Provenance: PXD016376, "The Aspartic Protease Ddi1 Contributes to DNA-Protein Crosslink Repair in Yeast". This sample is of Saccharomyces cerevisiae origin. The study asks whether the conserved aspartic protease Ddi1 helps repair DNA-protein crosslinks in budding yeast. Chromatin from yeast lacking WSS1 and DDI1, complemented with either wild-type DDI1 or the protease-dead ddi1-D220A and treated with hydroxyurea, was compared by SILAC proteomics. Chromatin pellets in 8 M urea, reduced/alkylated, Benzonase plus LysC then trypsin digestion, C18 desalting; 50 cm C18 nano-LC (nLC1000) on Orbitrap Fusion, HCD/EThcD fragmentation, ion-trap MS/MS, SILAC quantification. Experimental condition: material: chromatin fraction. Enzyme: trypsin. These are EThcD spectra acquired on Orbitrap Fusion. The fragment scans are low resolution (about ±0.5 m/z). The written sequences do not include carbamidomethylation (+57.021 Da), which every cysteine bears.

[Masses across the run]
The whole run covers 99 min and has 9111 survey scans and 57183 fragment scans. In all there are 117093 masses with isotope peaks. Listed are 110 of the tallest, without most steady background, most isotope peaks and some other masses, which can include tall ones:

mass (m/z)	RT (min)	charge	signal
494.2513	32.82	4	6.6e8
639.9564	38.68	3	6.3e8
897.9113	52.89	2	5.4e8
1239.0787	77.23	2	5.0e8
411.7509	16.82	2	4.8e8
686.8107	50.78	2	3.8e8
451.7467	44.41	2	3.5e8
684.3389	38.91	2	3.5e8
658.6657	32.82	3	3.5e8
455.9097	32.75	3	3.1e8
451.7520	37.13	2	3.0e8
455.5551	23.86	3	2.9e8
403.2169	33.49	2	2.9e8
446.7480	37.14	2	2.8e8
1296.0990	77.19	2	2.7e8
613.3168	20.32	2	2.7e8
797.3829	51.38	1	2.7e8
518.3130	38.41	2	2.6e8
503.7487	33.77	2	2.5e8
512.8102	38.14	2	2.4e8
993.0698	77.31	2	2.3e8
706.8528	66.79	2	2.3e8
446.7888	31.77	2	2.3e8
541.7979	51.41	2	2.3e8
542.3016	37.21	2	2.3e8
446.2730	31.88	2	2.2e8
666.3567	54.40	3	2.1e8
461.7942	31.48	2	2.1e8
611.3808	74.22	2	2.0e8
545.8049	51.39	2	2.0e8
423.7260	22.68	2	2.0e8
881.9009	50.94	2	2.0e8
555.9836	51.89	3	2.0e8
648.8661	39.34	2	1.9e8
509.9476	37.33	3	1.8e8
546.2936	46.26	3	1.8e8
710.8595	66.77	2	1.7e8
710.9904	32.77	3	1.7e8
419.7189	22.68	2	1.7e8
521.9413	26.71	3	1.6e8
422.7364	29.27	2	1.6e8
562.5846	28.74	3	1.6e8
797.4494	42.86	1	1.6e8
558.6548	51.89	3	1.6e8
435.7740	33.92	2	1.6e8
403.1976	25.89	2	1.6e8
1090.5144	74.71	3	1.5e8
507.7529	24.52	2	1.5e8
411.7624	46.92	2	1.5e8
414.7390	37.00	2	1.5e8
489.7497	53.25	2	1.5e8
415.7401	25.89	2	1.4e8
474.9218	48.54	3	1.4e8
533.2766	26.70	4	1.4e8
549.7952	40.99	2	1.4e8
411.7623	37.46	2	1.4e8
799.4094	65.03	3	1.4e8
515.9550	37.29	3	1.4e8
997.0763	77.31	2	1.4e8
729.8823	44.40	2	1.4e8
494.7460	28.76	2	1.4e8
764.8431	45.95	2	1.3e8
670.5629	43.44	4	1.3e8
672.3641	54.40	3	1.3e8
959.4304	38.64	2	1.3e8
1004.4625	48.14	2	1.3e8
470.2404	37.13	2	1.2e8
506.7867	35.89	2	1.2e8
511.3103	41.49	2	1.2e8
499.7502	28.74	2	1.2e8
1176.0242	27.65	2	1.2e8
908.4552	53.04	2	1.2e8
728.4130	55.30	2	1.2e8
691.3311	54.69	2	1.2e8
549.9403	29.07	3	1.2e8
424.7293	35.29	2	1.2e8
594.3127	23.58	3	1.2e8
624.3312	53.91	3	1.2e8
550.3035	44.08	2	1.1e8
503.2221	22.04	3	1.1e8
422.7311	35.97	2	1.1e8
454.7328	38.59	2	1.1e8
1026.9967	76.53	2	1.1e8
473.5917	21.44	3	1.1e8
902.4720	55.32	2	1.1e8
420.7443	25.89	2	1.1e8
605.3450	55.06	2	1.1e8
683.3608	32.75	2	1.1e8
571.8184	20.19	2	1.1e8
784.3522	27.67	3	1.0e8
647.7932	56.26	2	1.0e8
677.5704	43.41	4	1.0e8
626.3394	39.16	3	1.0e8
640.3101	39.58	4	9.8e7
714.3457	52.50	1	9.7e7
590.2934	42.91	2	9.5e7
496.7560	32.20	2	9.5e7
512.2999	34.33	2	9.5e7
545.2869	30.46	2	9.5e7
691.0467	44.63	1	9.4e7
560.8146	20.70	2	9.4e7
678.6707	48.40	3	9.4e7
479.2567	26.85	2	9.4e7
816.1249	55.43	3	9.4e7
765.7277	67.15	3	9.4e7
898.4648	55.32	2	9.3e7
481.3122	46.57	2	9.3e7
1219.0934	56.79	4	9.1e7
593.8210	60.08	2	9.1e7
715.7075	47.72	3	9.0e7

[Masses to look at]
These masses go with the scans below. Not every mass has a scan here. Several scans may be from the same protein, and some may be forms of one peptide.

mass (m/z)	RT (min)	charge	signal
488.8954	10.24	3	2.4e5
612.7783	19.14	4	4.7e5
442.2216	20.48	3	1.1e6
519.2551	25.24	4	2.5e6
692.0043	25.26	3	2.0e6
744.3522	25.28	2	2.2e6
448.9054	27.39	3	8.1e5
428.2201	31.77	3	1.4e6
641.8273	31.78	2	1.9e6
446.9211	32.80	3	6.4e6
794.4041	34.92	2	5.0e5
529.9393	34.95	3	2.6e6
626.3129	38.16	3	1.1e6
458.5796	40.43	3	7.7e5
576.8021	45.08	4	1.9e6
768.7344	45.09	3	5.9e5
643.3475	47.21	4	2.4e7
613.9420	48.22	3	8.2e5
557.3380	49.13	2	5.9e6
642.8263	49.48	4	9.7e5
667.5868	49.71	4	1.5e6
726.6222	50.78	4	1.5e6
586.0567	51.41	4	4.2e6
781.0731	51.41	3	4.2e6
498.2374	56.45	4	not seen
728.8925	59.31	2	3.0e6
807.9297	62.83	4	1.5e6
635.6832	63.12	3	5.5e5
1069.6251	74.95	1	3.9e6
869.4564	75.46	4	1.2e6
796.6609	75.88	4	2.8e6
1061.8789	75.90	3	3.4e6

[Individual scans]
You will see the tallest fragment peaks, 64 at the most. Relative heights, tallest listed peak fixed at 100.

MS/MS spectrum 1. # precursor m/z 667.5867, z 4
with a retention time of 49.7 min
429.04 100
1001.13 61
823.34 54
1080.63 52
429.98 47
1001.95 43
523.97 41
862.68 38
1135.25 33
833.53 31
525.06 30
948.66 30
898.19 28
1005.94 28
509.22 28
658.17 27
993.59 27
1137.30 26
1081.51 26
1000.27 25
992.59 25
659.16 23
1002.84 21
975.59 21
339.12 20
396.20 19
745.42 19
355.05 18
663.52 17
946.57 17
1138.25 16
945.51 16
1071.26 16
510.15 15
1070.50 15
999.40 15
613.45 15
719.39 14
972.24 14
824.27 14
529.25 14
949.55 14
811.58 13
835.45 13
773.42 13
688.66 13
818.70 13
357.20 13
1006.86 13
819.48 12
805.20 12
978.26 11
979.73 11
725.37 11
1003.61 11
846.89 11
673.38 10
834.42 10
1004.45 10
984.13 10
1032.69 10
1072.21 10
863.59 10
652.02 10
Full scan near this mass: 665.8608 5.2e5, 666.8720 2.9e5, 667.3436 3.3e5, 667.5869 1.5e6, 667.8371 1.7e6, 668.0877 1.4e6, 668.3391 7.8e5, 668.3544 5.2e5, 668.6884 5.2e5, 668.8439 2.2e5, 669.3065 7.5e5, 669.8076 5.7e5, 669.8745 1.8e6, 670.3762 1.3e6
Peak labels: 529.25 z4; 658.17 z5; 773.42 z6; 745.42 z13++; 862.68 z15++; 975.59 z17++; 1080.63 z19++; 1137.30 z20++; 339.12 c3; 396.20 c4; 509.22 c5; 719.39 c7; 945.51 c9; 1032.69 c10; 833.53 c16++; 948.66 c18++; 1005.94 c19++; 1070.50 c20++; 1135.25 c21++
Candidate: IAHGILPEPSFNDISGETDEELRK
Match probability: 99%
Protein: Ribosomal RNA-processing protein 9 (RRP9, Q06506)

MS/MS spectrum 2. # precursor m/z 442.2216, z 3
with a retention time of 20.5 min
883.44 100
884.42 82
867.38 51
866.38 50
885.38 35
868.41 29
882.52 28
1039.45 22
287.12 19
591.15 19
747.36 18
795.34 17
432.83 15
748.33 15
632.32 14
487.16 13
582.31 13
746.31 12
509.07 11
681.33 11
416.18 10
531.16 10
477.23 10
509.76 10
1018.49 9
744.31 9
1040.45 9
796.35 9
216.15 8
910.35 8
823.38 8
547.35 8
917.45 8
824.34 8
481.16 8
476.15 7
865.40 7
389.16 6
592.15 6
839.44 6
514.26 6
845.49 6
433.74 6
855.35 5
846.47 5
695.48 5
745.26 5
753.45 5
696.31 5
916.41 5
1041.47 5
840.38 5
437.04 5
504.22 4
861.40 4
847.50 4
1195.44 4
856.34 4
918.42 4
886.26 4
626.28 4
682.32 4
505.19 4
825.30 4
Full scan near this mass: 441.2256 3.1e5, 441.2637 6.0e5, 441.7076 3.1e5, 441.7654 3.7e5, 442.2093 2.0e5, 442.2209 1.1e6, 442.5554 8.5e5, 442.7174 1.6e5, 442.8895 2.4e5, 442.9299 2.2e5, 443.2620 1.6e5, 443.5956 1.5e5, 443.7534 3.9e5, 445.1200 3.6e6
Peak labels: 547.35 y4; 861.40 y7; 287.12 z2; 416.18 z3; 531.16 z4; 744.31 z6; 916.41 z8; 509.07 z9++; 481.16 c5; 582.31 c6; 681.33 c7; 795.34 c8; 910.35 c9; 1039.45 c10; 1195.44 c11
Candidate: GSFTATVNDERK
Match probability: 99%
Protein: DNA-directed RNA polymerase I subunit RPA190 (RPA190, P10964)

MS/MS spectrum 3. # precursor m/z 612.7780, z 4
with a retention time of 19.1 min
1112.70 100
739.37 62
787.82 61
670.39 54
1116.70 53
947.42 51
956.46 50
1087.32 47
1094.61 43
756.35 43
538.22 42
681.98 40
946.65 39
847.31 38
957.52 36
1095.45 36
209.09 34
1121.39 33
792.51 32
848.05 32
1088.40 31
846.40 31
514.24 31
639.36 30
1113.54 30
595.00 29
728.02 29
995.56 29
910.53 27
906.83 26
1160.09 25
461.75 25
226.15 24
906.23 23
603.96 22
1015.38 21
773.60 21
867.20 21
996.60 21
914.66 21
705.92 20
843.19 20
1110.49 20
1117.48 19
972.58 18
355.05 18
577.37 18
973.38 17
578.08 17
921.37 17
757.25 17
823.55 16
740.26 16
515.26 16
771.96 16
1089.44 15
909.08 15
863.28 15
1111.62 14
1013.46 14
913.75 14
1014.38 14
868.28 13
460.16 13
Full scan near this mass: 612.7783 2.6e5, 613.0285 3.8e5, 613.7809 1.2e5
Peak labels: 756.35 z7; 1087.32 z10; 670.39 z12++; 728.02 z13++; 906.23 z16++; 956.46 z17++; 1112.70 z20++; 209.09 b2; 226.15 c2; 538.22 c5; 639.36 c6; 1110.49 c10; 681.98 c12++; 739.37 c13++; 847.31 c15++; 946.65 c17++; 1116.70 c20++; 1160.09 c21++; 995.56 c9 or b18++
Candidate: AHSPQTDLKDDHDESTPDPQSK
Match probability: 99%
Protein: Nucleoporin NUP100/NSP100 (NUP100, Q02629)

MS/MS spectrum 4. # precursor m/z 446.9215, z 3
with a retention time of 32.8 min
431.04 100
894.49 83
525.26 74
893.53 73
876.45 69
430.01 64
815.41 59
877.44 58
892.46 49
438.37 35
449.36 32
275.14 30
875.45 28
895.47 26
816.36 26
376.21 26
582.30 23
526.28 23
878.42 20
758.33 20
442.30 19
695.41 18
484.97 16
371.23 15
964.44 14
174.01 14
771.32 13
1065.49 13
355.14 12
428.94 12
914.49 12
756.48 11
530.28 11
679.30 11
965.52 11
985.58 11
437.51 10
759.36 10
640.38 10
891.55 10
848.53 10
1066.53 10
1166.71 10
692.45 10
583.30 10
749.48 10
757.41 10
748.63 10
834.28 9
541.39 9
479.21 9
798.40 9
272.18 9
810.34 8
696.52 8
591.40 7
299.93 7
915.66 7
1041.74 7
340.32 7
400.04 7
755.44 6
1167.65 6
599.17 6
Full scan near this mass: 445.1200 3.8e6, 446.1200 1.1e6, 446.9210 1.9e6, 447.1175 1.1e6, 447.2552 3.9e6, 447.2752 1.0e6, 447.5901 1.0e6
Peak labels: 272.18 y2; 371.23 y3; 442.30 y4; 355.14 z3; 525.26 z5; 582.30 z6; 695.41 z7; 810.34 z8; 964.44 z10; 1065.49 z11; 1166.71 z12; 798.40 b8; 449.36 b9++; 484.97 b10++; 174.01 c1; 275.14 c2; 376.21 c3; 530.28 c5; 758.33 c7; 815.41 c8; 914.49 c9; 985.58 c10; 541.39 y5 or y11++
Candidate: RTTGPDIGVAVPR
Match probability: 99%
Protein: DNA-directed RNA polymerase I subunit RPA190 (RPA190, P10964)

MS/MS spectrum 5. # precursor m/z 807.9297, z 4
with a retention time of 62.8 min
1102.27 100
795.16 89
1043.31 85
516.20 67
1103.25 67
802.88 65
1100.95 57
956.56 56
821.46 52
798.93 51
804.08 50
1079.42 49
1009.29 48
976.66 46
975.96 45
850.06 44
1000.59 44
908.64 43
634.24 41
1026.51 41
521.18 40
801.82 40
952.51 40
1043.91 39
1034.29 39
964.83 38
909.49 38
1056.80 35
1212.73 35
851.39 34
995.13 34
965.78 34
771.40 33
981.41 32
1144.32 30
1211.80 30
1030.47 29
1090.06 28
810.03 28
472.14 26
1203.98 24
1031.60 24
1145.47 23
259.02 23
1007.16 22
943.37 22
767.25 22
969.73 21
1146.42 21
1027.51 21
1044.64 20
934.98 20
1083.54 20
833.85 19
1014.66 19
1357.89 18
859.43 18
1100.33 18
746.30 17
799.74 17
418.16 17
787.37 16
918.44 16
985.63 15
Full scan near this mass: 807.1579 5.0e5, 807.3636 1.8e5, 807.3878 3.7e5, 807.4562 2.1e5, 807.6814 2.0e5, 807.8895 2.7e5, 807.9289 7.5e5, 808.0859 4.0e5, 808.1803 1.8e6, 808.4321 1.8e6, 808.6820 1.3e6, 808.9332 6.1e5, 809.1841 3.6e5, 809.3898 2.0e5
Peak labels: 418.16 y4; 787.37 y8; 802.88 y17++; 859.43 y18++; 952.51 y28+++; 981.41 y29+++; 516.20 z5; 771.40 z8; 1026.51 z11; 1083.54 z12; 795.16 z17++; 851.39 z18++; 908.64 z19++; 1043.31 z21++; 1100.95 z22++; 1144.32 z23++; 521.18 c5; 634.24 c6; 943.37 c9; 1030.47 c10; 850.06 c16++; 1357.89 c27++; 259.02 y2-NH3
Candidate: DDGSELLPVSDRLNIGIVHVGAPSAALNAATR
Match probability: 99%
Protein: ATP-dependent 6-phosphofructokinase subunit alpha (PFK1, P16861)

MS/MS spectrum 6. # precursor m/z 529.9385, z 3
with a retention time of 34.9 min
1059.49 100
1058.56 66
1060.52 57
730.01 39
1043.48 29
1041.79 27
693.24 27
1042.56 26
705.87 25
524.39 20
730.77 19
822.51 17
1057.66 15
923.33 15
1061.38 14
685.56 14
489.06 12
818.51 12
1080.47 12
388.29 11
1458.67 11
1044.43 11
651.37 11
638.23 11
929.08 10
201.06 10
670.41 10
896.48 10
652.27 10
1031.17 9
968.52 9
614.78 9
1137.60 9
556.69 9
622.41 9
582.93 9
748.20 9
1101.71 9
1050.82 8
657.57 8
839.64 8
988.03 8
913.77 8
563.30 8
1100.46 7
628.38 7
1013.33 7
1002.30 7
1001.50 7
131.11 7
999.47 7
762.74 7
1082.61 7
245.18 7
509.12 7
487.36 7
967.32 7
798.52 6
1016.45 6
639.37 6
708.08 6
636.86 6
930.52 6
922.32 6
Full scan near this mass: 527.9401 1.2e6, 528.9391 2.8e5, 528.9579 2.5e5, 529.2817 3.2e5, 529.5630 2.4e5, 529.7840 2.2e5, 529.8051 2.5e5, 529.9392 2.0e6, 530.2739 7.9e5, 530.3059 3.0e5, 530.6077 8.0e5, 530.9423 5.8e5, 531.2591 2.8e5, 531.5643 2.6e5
Peak labels: 638.23 y5; 636.86 y10++; 245.18 z2; 509.12 z4; 693.24 z6; 1100.46 z9; 685.56 z11++; 582.93 b10++; 652.27 c5; 896.48 c7; 967.32 c8; 1080.47 c9; 1458.67 c12; 730.01 c12++; 524.39 precursor-NH3+++
Candidate: TTLRYDEAITYNK
Match probability: 99%
Protein: Transposon Ty1-DR6 Gag-Pol polyprotein (TY1B-DR6, P0C2I3) (or a close relative)

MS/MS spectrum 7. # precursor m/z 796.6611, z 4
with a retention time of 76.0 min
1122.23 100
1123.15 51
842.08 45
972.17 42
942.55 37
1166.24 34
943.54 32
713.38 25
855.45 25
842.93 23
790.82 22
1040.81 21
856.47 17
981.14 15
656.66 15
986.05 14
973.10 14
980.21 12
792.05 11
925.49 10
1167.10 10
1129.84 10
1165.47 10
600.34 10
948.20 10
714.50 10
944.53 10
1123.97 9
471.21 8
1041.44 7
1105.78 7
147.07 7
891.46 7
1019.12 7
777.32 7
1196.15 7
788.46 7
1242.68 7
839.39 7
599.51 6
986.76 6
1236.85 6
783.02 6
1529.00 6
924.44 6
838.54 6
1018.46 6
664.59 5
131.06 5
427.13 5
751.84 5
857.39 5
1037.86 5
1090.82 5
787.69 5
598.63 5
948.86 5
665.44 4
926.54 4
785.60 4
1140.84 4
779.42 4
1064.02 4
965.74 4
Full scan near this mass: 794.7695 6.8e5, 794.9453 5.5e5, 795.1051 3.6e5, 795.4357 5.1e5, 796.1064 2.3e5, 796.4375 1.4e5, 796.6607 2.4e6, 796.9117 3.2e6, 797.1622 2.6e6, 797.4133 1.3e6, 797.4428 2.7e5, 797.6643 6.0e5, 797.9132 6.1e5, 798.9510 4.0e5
Peak labels: 147.07 y1; 980.21 y16++; 1129.84 y18++; 948.20 y25+++; 986.05 y26+++; 131.06 z1; 471.21 z4; 842.08 z14++; 972.17 z16++; 1040.81 z17++; 1122.23 z18++; 1165.47 z19++; 838.54 b9; 925.49 b10; 855.45 c9; 942.55 c10; 1242.68 c12; 600.34 c6 or z5; 713.38 c7 or z6
Candidate: DLLAVAIAASYHYPEIEDLVDRIENPEK
Match probability: 99%
Protein: Large ribosomal subunit protein uL10 (RPP0, P05317)

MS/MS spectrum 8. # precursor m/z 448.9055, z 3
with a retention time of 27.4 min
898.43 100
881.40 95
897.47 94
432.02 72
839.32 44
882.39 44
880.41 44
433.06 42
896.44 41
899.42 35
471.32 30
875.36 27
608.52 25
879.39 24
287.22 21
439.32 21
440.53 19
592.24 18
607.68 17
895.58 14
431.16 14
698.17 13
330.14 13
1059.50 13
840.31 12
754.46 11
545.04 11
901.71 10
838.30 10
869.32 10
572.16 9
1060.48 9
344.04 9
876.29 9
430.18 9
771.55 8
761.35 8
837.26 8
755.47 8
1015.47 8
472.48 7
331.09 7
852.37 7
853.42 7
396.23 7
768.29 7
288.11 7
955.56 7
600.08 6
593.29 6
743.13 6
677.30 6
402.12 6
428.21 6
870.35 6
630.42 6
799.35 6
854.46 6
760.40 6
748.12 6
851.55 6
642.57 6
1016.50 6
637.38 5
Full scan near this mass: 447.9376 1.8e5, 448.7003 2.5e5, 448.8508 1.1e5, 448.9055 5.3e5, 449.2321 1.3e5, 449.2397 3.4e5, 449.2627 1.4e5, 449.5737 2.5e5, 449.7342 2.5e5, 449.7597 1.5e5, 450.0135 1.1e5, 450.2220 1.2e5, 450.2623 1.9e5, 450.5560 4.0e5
Peak labels: 545.04 y10++; 287.22 z2; 471.32 z4; 754.46 z7; 1015.47 z9; 428.21 b5; 592.24 c6; 875.36 c9; 1059.50 c11; 608.52 c12++
Candidate: NAAGNFGPELARK
Match probability: 99%
Protein: Sphingolipid long chain base-responsive protein LSP1 (LSP1, Q12230)

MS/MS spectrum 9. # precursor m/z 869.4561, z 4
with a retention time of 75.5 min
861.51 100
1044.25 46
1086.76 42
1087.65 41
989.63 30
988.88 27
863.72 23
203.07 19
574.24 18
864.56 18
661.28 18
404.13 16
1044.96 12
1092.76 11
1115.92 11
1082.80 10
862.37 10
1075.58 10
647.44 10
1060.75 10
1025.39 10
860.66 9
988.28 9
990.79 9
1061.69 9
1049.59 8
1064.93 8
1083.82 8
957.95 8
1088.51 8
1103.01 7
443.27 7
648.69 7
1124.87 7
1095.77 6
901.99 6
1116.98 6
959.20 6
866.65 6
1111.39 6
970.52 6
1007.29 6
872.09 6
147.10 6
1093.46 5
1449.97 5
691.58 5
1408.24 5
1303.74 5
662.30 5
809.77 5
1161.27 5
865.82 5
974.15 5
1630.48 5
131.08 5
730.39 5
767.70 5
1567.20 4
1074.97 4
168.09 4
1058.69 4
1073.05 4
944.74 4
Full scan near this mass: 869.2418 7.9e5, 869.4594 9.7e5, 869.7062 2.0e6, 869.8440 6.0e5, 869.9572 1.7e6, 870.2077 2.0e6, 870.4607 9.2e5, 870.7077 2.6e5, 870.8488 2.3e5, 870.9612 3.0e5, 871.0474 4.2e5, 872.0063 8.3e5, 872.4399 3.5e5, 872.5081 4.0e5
Peak labels: 147.10 y1; 1025.39 y18++; 1060.75 y19++; 131.08 z1; 443.27 z4; 730.39 z6; 861.51 z7; 988.88 z17++; 1044.25 z30+++; 404.13 c4; 574.24 c6; 661.28 c7; 970.52 c10
Candidate: SLEGAVSLPVSLTTAGMILTHSFGLDMTWKPSK
Match probability: 99%
Protein: Uncharacterized protein YNL134C (YNL134C, P53912)

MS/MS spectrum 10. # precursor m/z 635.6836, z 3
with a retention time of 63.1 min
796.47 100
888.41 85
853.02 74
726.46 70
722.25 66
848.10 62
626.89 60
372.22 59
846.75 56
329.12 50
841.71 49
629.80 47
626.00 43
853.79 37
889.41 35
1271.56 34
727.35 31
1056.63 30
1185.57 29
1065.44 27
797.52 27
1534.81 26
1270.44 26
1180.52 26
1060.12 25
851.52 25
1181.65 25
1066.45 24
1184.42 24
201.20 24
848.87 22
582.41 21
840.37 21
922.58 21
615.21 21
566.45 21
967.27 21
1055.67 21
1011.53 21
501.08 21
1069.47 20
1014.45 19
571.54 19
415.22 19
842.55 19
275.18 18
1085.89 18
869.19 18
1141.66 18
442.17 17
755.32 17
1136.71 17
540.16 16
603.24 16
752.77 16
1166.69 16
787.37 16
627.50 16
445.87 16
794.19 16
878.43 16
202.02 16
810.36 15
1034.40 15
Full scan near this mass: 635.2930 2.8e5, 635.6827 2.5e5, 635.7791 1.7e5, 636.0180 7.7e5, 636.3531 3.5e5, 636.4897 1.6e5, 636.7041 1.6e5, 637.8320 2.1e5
Peak labels: 275.18 y2; 372.22 z3; 501.08 z4; 726.46 z6; 841.71 z7; 1055.67 z9; 1184.42 z10; 796.47 z13++; 853.02 z14++; 582.41 b10++; 722.25 c6; 851.52 c7; 1065.44 c9; 1180.52 c10; 1534.81 c13; 840.37 y7-NH3; 888.41 c15++ or z15++; 629.80 precursor-H2O+++
Candidate: IALFFLEVDDKPELQK
Match probability: 99%
Protein: U3 small nucleolar RNA-associated protein 20 (UTP20, P35194)

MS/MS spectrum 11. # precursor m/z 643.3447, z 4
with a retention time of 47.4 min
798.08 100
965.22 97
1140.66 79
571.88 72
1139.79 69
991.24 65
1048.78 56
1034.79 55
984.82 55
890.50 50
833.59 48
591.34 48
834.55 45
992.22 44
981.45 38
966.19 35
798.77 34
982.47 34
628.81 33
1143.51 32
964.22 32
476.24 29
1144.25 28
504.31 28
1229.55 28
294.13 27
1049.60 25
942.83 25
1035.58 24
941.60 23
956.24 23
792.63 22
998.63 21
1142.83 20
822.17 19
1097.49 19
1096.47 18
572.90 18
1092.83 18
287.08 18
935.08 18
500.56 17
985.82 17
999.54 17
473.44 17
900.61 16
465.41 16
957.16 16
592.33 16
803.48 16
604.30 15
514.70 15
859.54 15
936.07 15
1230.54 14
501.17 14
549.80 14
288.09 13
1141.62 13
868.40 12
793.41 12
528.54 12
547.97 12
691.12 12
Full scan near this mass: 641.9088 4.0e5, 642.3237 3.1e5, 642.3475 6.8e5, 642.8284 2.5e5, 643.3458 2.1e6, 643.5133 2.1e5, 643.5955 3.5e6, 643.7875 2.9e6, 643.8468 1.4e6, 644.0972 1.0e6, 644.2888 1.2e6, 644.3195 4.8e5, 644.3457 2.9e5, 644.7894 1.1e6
Peak labels: 287.08 z2; 604.30 z5; 628.81 z11++; 991.24 z18++; 1034.79 z19++; 1139.79 z21++; 294.13 c2; 504.31 c4; 591.34 c5; 890.50 c16++; 984.82 c18++; 1092.83 c20++; 1143.51 c21++; 792.63 y14++ or z7
Candidate: YLLPSNISVPTINNVHTSESTRK
Match probability: 99%
Protein: Transposon Ty1-DR6 Gag-Pol polyprotein (TY1B-DR6, P0C2I3) (or a close relative)

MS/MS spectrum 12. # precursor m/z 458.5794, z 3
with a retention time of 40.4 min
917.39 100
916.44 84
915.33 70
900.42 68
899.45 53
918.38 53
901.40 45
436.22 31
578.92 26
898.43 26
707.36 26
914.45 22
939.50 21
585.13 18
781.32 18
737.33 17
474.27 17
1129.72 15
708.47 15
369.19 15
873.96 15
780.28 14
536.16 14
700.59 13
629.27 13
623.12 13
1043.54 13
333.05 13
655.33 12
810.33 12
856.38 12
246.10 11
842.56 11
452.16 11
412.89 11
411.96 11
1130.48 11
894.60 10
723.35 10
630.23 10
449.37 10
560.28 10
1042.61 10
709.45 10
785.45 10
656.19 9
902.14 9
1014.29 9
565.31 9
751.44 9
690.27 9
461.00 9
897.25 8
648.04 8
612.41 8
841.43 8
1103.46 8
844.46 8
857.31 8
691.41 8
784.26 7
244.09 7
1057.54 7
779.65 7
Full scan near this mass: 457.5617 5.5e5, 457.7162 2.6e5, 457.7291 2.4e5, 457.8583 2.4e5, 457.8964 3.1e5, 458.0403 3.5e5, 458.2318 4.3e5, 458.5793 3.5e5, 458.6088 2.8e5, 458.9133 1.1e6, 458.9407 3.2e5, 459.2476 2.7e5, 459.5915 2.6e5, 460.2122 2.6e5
Peak labels: 723.35 y6; 780.28 y7; 917.39 y8; 246.10 z2; 333.05 z3; 560.28 z5; 707.36 z6; 449.37 b8++; 474.27 c4; 914.45 c8; 1042.61 c9; 1129.72 c10; 565.31 c10++; 244.09 y2-H2O; 900.42 y8-NH3
Candidate: VLMLHGFVQSDK
Match probability: 99%
Protein: Family of serine hydrolases 3 (FSH3, Q99369)

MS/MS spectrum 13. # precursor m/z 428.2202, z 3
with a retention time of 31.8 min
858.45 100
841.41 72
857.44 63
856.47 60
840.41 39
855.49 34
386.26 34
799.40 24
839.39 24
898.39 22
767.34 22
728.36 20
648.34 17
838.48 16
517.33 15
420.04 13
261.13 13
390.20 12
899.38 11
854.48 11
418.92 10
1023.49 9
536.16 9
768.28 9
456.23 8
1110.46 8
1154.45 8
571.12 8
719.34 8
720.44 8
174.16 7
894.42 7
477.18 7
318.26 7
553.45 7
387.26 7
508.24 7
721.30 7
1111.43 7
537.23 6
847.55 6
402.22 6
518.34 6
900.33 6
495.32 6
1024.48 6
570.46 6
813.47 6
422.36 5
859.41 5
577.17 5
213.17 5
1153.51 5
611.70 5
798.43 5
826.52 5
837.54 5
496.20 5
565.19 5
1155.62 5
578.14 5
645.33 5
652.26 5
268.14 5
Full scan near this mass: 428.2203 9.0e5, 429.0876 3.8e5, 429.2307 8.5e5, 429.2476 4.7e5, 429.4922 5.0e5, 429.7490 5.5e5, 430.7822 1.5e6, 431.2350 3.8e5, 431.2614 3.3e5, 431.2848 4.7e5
Peak labels: 402.22 y4; 648.34 y6; 456.23 y8++; 386.26 z4; 517.33 z5; 894.42 z8; 1023.49 z9; 1110.46 z10; 536.16 b4; 174.16 c1; 261.13 c2; 390.20 c3; 767.34 c6; 898.39 c7; 1153.51 c10
Candidate: RSEYVDMAIAK
Match probability: 99%
Protein: DNA-directed RNA polymerase I subunit RPA190 (RPA190, P10964)

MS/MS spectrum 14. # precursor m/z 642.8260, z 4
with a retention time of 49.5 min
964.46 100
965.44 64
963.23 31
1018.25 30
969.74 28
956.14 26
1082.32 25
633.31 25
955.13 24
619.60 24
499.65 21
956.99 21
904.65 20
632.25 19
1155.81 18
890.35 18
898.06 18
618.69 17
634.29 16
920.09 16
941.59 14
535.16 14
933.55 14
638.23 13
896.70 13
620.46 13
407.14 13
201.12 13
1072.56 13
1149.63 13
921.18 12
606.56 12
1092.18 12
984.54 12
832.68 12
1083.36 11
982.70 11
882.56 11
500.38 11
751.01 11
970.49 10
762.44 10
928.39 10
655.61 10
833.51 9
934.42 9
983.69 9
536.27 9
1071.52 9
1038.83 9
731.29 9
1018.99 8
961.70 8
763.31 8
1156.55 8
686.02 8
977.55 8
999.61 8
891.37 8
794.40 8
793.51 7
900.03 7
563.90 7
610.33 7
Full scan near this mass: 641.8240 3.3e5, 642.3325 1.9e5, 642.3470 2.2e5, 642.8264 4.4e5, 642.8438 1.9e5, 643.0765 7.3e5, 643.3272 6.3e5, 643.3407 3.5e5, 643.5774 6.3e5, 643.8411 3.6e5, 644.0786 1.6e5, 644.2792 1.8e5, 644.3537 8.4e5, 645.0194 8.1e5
Peak labels: 977.55 y18++; 407.14 z3; 535.16 z4; 762.44 z7; 890.35 z8; 686.02 z12++; 793.51 z14++; 920.09 z17++; 969.74 z18++; 632.25 c4; 731.29 c5; 984.54 c8; 1071.52 c9; 904.65 c15++; 982.70 c17++; 1155.81 c20++
Candidate: YQWHVVPGSQMLVHQGVAQFEK
Match probability: 99%
Protein: Pentafunctional AROM polypeptide (ARO1, P08566)

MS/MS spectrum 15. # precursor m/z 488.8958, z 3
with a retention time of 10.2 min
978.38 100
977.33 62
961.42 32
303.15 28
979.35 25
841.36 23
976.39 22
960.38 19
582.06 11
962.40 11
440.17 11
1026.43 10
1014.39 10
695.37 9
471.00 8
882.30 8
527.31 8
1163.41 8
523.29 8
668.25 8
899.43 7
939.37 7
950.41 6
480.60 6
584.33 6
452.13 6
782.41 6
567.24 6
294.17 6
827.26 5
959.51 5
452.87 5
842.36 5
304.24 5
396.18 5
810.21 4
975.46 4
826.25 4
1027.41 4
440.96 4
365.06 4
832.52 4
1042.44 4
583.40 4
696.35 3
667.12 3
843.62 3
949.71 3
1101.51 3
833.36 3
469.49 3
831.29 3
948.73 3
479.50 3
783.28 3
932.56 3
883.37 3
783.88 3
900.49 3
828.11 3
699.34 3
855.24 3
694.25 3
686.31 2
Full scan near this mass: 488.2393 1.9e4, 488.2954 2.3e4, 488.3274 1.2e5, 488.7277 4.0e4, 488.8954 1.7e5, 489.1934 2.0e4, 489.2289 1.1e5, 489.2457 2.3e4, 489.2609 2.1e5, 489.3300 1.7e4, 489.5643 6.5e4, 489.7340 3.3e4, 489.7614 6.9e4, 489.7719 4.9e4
Peak labels: 294.17 y2; 1042.44 y10; 452.13 z4; 668.25 z6; 882.30 z8; 939.37 z9; 1026.43 z10; 582.06 z11++; 303.15 c2; 440.17 c3; 899.43 c8; 1014.39 c9
Candidate: REHSGDVTDSSFK
Match probability: 99%
Protein: DNA damage response protein kinase DUN1 (DUN1, P39009)

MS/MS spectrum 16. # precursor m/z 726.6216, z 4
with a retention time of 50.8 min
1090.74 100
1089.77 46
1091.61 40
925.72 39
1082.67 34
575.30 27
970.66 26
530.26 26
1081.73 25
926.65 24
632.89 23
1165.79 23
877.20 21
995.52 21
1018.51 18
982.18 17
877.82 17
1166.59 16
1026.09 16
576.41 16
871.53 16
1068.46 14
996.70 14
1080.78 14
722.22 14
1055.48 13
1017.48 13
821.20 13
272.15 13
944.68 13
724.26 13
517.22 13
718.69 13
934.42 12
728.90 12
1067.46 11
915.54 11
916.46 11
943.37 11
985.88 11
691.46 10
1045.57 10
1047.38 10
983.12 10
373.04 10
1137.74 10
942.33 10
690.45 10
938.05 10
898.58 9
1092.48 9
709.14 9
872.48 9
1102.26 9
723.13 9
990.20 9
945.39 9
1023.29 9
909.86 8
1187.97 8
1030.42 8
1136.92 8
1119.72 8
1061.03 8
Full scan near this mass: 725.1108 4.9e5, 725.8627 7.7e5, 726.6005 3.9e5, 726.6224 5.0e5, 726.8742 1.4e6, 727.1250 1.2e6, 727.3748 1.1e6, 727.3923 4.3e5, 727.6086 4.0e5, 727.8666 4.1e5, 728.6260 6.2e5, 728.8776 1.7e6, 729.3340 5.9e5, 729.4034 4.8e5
Peak labels: 877.20 y17++; 990.20 y19++; 575.30 z6; 915.54 z10; 1030.42 z11; 982.18 z19++; 1119.72 z22++; 530.26 c5; 724.26 c7; 871.53 c8; 942.33 c9; 1055.48 c10; 938.05 c17++; 995.52 c18++; 1165.79 c22++; 690.45 z14++ or b7-NH3
Candidate: QLAAEHGFALIPPYDHPDVIAGQGTSAK
Match probability: 99%
Protein: L-threo-3-hydroxyaspartate ammonia-lyase (SRY1, P36007)

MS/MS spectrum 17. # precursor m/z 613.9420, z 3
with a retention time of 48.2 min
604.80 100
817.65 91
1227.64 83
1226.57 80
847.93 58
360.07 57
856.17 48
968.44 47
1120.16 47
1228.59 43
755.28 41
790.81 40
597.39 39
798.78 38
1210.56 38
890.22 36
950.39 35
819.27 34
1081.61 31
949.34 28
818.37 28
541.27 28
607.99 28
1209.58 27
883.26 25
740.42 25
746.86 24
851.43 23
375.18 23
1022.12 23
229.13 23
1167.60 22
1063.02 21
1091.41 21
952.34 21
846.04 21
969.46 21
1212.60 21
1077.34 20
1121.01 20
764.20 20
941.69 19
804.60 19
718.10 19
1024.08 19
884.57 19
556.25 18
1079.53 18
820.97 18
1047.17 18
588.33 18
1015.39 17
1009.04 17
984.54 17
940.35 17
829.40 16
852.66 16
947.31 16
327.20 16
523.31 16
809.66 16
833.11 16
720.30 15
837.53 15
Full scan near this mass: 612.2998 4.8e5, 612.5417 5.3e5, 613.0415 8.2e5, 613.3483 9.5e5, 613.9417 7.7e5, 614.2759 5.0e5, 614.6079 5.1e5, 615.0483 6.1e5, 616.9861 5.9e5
Peak labels: nothing assigned
Candidate: no reliable match

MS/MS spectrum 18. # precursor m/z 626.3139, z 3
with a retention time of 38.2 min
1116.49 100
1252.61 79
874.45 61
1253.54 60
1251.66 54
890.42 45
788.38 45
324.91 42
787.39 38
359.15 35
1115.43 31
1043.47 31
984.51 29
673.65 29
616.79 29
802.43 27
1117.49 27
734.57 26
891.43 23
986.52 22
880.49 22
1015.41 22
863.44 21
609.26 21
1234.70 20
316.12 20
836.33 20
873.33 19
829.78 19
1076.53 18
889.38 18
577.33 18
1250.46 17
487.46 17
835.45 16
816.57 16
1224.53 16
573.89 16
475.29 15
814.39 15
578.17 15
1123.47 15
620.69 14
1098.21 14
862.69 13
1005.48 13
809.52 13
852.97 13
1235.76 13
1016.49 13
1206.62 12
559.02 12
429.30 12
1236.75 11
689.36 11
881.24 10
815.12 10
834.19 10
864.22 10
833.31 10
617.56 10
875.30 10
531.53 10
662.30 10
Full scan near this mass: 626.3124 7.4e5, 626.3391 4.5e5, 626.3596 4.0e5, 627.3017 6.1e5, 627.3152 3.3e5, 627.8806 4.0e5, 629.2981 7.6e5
Peak labels: 689.36 y6; 889.38 y8; 359.15 z3; 802.43 z7; 873.33 z8; 1015.41 z10; 787.39 z15++; 880.49 z17++; 734.57 c7; 863.44 c8; 1005.48 c10; 1076.53 c11; 874.45 c17++
Candidate: TSVDTGREAAAEVTNLDK
Match probability: 95%
Protein: DNA-directed RNA polymerase I subunit RPA190 (RPA190, P10964)

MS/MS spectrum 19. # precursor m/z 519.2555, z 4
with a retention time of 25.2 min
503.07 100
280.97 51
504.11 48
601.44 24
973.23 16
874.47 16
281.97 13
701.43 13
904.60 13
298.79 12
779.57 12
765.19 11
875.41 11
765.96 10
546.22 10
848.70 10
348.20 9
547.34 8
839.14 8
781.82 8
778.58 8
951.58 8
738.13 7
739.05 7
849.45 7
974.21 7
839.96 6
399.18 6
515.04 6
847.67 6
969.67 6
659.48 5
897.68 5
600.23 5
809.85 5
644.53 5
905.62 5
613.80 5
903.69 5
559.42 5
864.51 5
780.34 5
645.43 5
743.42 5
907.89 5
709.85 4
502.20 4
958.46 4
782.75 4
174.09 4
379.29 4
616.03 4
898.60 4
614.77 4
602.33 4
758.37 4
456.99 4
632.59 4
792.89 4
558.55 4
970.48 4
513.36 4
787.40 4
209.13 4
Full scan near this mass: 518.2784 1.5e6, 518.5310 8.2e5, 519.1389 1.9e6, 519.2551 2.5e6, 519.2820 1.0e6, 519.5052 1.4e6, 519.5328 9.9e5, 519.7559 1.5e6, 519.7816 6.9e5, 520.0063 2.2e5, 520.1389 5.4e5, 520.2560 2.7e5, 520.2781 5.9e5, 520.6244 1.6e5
Peak labels: 399.18 z3; 600.23 z6; 758.37 z8; 601.44 z12++; 348.20 c3; 546.22 c5; 874.47 c8; 904.60 c18++; 973.23 c19++; 701.43 z14++ or b13++
Candidate: RSSTPQISNIESTGSGGMHK
Match probability: 99%
Protein: Transposon Ty1-DR6 Gag-Pol polyprotein (TY1B-DR6, P0C2I3) (or a close relative)

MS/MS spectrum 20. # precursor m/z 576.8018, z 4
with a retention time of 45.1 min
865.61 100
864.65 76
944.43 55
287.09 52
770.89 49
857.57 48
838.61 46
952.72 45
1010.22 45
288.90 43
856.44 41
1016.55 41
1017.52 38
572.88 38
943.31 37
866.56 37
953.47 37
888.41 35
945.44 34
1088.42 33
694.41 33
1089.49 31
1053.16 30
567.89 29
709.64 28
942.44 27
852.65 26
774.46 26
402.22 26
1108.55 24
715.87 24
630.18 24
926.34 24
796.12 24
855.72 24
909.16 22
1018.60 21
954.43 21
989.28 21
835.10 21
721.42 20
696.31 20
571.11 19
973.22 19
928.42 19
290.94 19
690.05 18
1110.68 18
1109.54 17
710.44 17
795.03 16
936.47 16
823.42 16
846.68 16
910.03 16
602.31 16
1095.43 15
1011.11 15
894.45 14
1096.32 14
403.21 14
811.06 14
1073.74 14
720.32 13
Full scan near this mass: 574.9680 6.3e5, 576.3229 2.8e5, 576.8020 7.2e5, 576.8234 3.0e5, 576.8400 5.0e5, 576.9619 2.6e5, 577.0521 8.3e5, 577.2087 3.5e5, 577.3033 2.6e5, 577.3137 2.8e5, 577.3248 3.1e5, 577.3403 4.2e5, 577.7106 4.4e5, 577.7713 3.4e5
Peak labels: 944.43 y7; 846.68 y14++; 602.31 z5; 928.42 z7; 709.64 z11++; 795.03 z13++; 838.61 z14++; 952.72 z16++; 1010.22 z17++; 287.09 c2; 402.22 c3; 630.18 c5; 888.41 c8; 770.89 c13++; 852.65 c14++; 909.16 c15++; 774.46 c7 or y12++; 1088.42 c18++ or z18++
Candidate: LRDEVSGNNLYVYYIETKK
Match probability: 99%
Protein: Transposon Ty1-DR6 Gag-Pol polyprotein (TY1B-DR6, P0C2I3) (or a close relative)

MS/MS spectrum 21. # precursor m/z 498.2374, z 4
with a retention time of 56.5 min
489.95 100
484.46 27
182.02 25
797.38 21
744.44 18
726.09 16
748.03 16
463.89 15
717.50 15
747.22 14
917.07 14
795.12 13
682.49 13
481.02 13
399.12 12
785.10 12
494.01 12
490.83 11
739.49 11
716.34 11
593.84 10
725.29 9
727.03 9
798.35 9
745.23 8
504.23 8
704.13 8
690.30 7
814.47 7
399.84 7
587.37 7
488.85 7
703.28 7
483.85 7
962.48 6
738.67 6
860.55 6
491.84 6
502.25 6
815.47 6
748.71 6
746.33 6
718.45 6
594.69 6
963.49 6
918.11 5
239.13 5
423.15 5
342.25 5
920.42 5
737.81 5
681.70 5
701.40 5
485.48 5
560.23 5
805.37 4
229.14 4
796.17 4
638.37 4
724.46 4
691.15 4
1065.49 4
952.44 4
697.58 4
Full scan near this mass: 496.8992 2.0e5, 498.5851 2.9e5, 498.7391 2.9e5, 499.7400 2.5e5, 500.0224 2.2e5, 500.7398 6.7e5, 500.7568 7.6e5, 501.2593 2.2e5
Peak labels: 504.23 z4; 690.30 z5; 805.37 z6; 952.44 z7; 1065.49 z8; 716.34 z11++; 785.10 z12++; 463.89 c7++; 593.84 c9++; 795.12 c12++; 917.07 c14++; 744.44 c11++ or a6
Candidate: LEYHNDHLFDWTMLR
Match probability: 99%
Protein: Casein kinase I homolog HRR25 (HRR25, P29295)

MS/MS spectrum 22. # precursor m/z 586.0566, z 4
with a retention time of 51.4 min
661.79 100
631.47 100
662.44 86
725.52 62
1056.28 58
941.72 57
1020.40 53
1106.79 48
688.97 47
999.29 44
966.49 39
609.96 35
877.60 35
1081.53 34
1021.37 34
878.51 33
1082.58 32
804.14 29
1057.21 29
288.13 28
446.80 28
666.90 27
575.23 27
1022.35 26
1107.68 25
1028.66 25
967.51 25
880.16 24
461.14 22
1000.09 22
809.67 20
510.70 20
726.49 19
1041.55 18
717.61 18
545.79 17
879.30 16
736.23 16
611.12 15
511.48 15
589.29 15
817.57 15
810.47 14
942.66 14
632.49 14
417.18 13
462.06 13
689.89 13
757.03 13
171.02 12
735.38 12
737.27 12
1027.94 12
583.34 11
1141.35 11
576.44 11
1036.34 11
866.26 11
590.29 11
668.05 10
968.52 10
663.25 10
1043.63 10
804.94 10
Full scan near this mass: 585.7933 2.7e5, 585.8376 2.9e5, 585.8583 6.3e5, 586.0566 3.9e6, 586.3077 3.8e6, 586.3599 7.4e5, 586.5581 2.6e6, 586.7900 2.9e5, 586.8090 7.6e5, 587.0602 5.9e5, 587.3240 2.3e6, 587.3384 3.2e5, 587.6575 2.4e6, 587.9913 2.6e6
Peak labels: 1036.34 y8; 817.57 y14++; 461.14 z4; 736.23 z6; 1020.40 z8; 631.47 z10++; 688.97 z11++; 1027.94 z18++; 288.13 c2; 966.49 c9; 1081.53 c10; 661.79 c12++; 804.14 c14++; 877.60 c15++; 941.72 c16++; 999.29 c17++; 1056.28 c18++; 1106.79 c19++; 589.29 z5 or b11++; 725.52 y12++ or c6
Candidate: RNIPINAIGDLQFHFQDNTK
Match probability: 99%
Protein: Transposon Ty1-DR6 Gag-Pol polyprotein (TY1B-DR6, P0C2I3) (or a close relative)

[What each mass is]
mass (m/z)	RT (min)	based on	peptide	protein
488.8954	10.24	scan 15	REHSGDVTDSSFK	DUN1
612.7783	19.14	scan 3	AHSPQTDLKDDHDESTPDPQSK	NUP100
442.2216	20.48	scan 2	GSFTATVNDERK	RPA190
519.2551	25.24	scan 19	RSSTPQISNIESTGSGGMHK	TY1B-DR6 (or a close relative)
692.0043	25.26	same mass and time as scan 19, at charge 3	RSSTPQISNIESTGSGGMHK	TY1B-DR6 (or a close relative)
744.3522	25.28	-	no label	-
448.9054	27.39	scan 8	NAAGNFGPELARK	LSP1
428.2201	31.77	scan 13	RSEYVDMAIAK	RPA190
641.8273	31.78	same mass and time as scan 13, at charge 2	RSEYVDMAIAK	RPA190
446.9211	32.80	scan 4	RTTGPDIGVAVPR	RPA190
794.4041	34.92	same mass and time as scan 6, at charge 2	TTLRYDEAITYNK	TY1B-DR6 (or a close relative)
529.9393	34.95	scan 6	TTLRYDEAITYNK	TY1B-DR6 (or a close relative)
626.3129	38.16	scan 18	TSVDTGREAAAEVTNLDK	RPA190
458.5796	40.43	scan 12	VLMLHGFVQSDK	FSH3
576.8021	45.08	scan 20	LRDEVSGNNLYVYYIETKK	TY1B-DR6 (or a close relative)
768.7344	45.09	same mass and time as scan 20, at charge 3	LRDEVSGNNLYVYYIETKK	TY1B-DR6 (or a close relative)
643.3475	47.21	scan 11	YLLPSNISVPTINNVHTSESTRK	TY1B-DR6 (or a close relative)
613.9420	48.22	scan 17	no label	-
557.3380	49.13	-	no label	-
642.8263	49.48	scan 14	YQWHVVPGSQMLVHQGVAQFEK	ARO1
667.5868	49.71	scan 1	IAHGILPEPSFNDISGETDEELRK	RRP9
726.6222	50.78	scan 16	QLAAEHGFALIPPYDHPDVIAGQGTSAK	SRY1
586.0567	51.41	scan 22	RNIPINAIGDLQFHFQDNTK	TY1B-DR6 (or a close relative)
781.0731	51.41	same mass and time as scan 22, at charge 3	RNIPINAIGDLQFHFQDNTK	TY1B-DR6 (or a close relative)
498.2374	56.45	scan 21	LEYHNDHLFDWTMLR	HRR25
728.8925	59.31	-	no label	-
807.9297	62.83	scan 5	DDGSELLPVSDRLNIGIVHVGAPSAALNAATR	PFK1
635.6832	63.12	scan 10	IALFFLEVDDKPELQK	UTP20
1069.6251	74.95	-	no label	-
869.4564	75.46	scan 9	SLEGAVSLPVSLTTAGMILTHSFGLDMTWKPSK	YNL134C
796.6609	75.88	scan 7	DLLAVAIAASYHYPEIEDLVDRIENPEK	RPP0
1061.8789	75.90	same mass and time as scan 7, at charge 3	DLLAVAIAASYHYPEIEDLVDRIENPEK	RPP0

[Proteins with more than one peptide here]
- Scans 2, 4, 13 and 18: 4 peptides of DNA-directed RNA polymerase I subunit RPA190 (RPA190, P10964). These scans cover residues 185-195, 206-217, 849-866 and 1338-1350 of its 1664 residues.
- Scans 6, 11, 19, 20 and 22: 5 peptides of Transposon Ty1-DR6 Gag-Pol polyprotein (TY1B-DR6, P0C2I3). These scans cover residues 492-511, 570-592, 1003-1022, 1230-1242 and 1713-1731 of its 1755 residues. Each could also come from a close relative.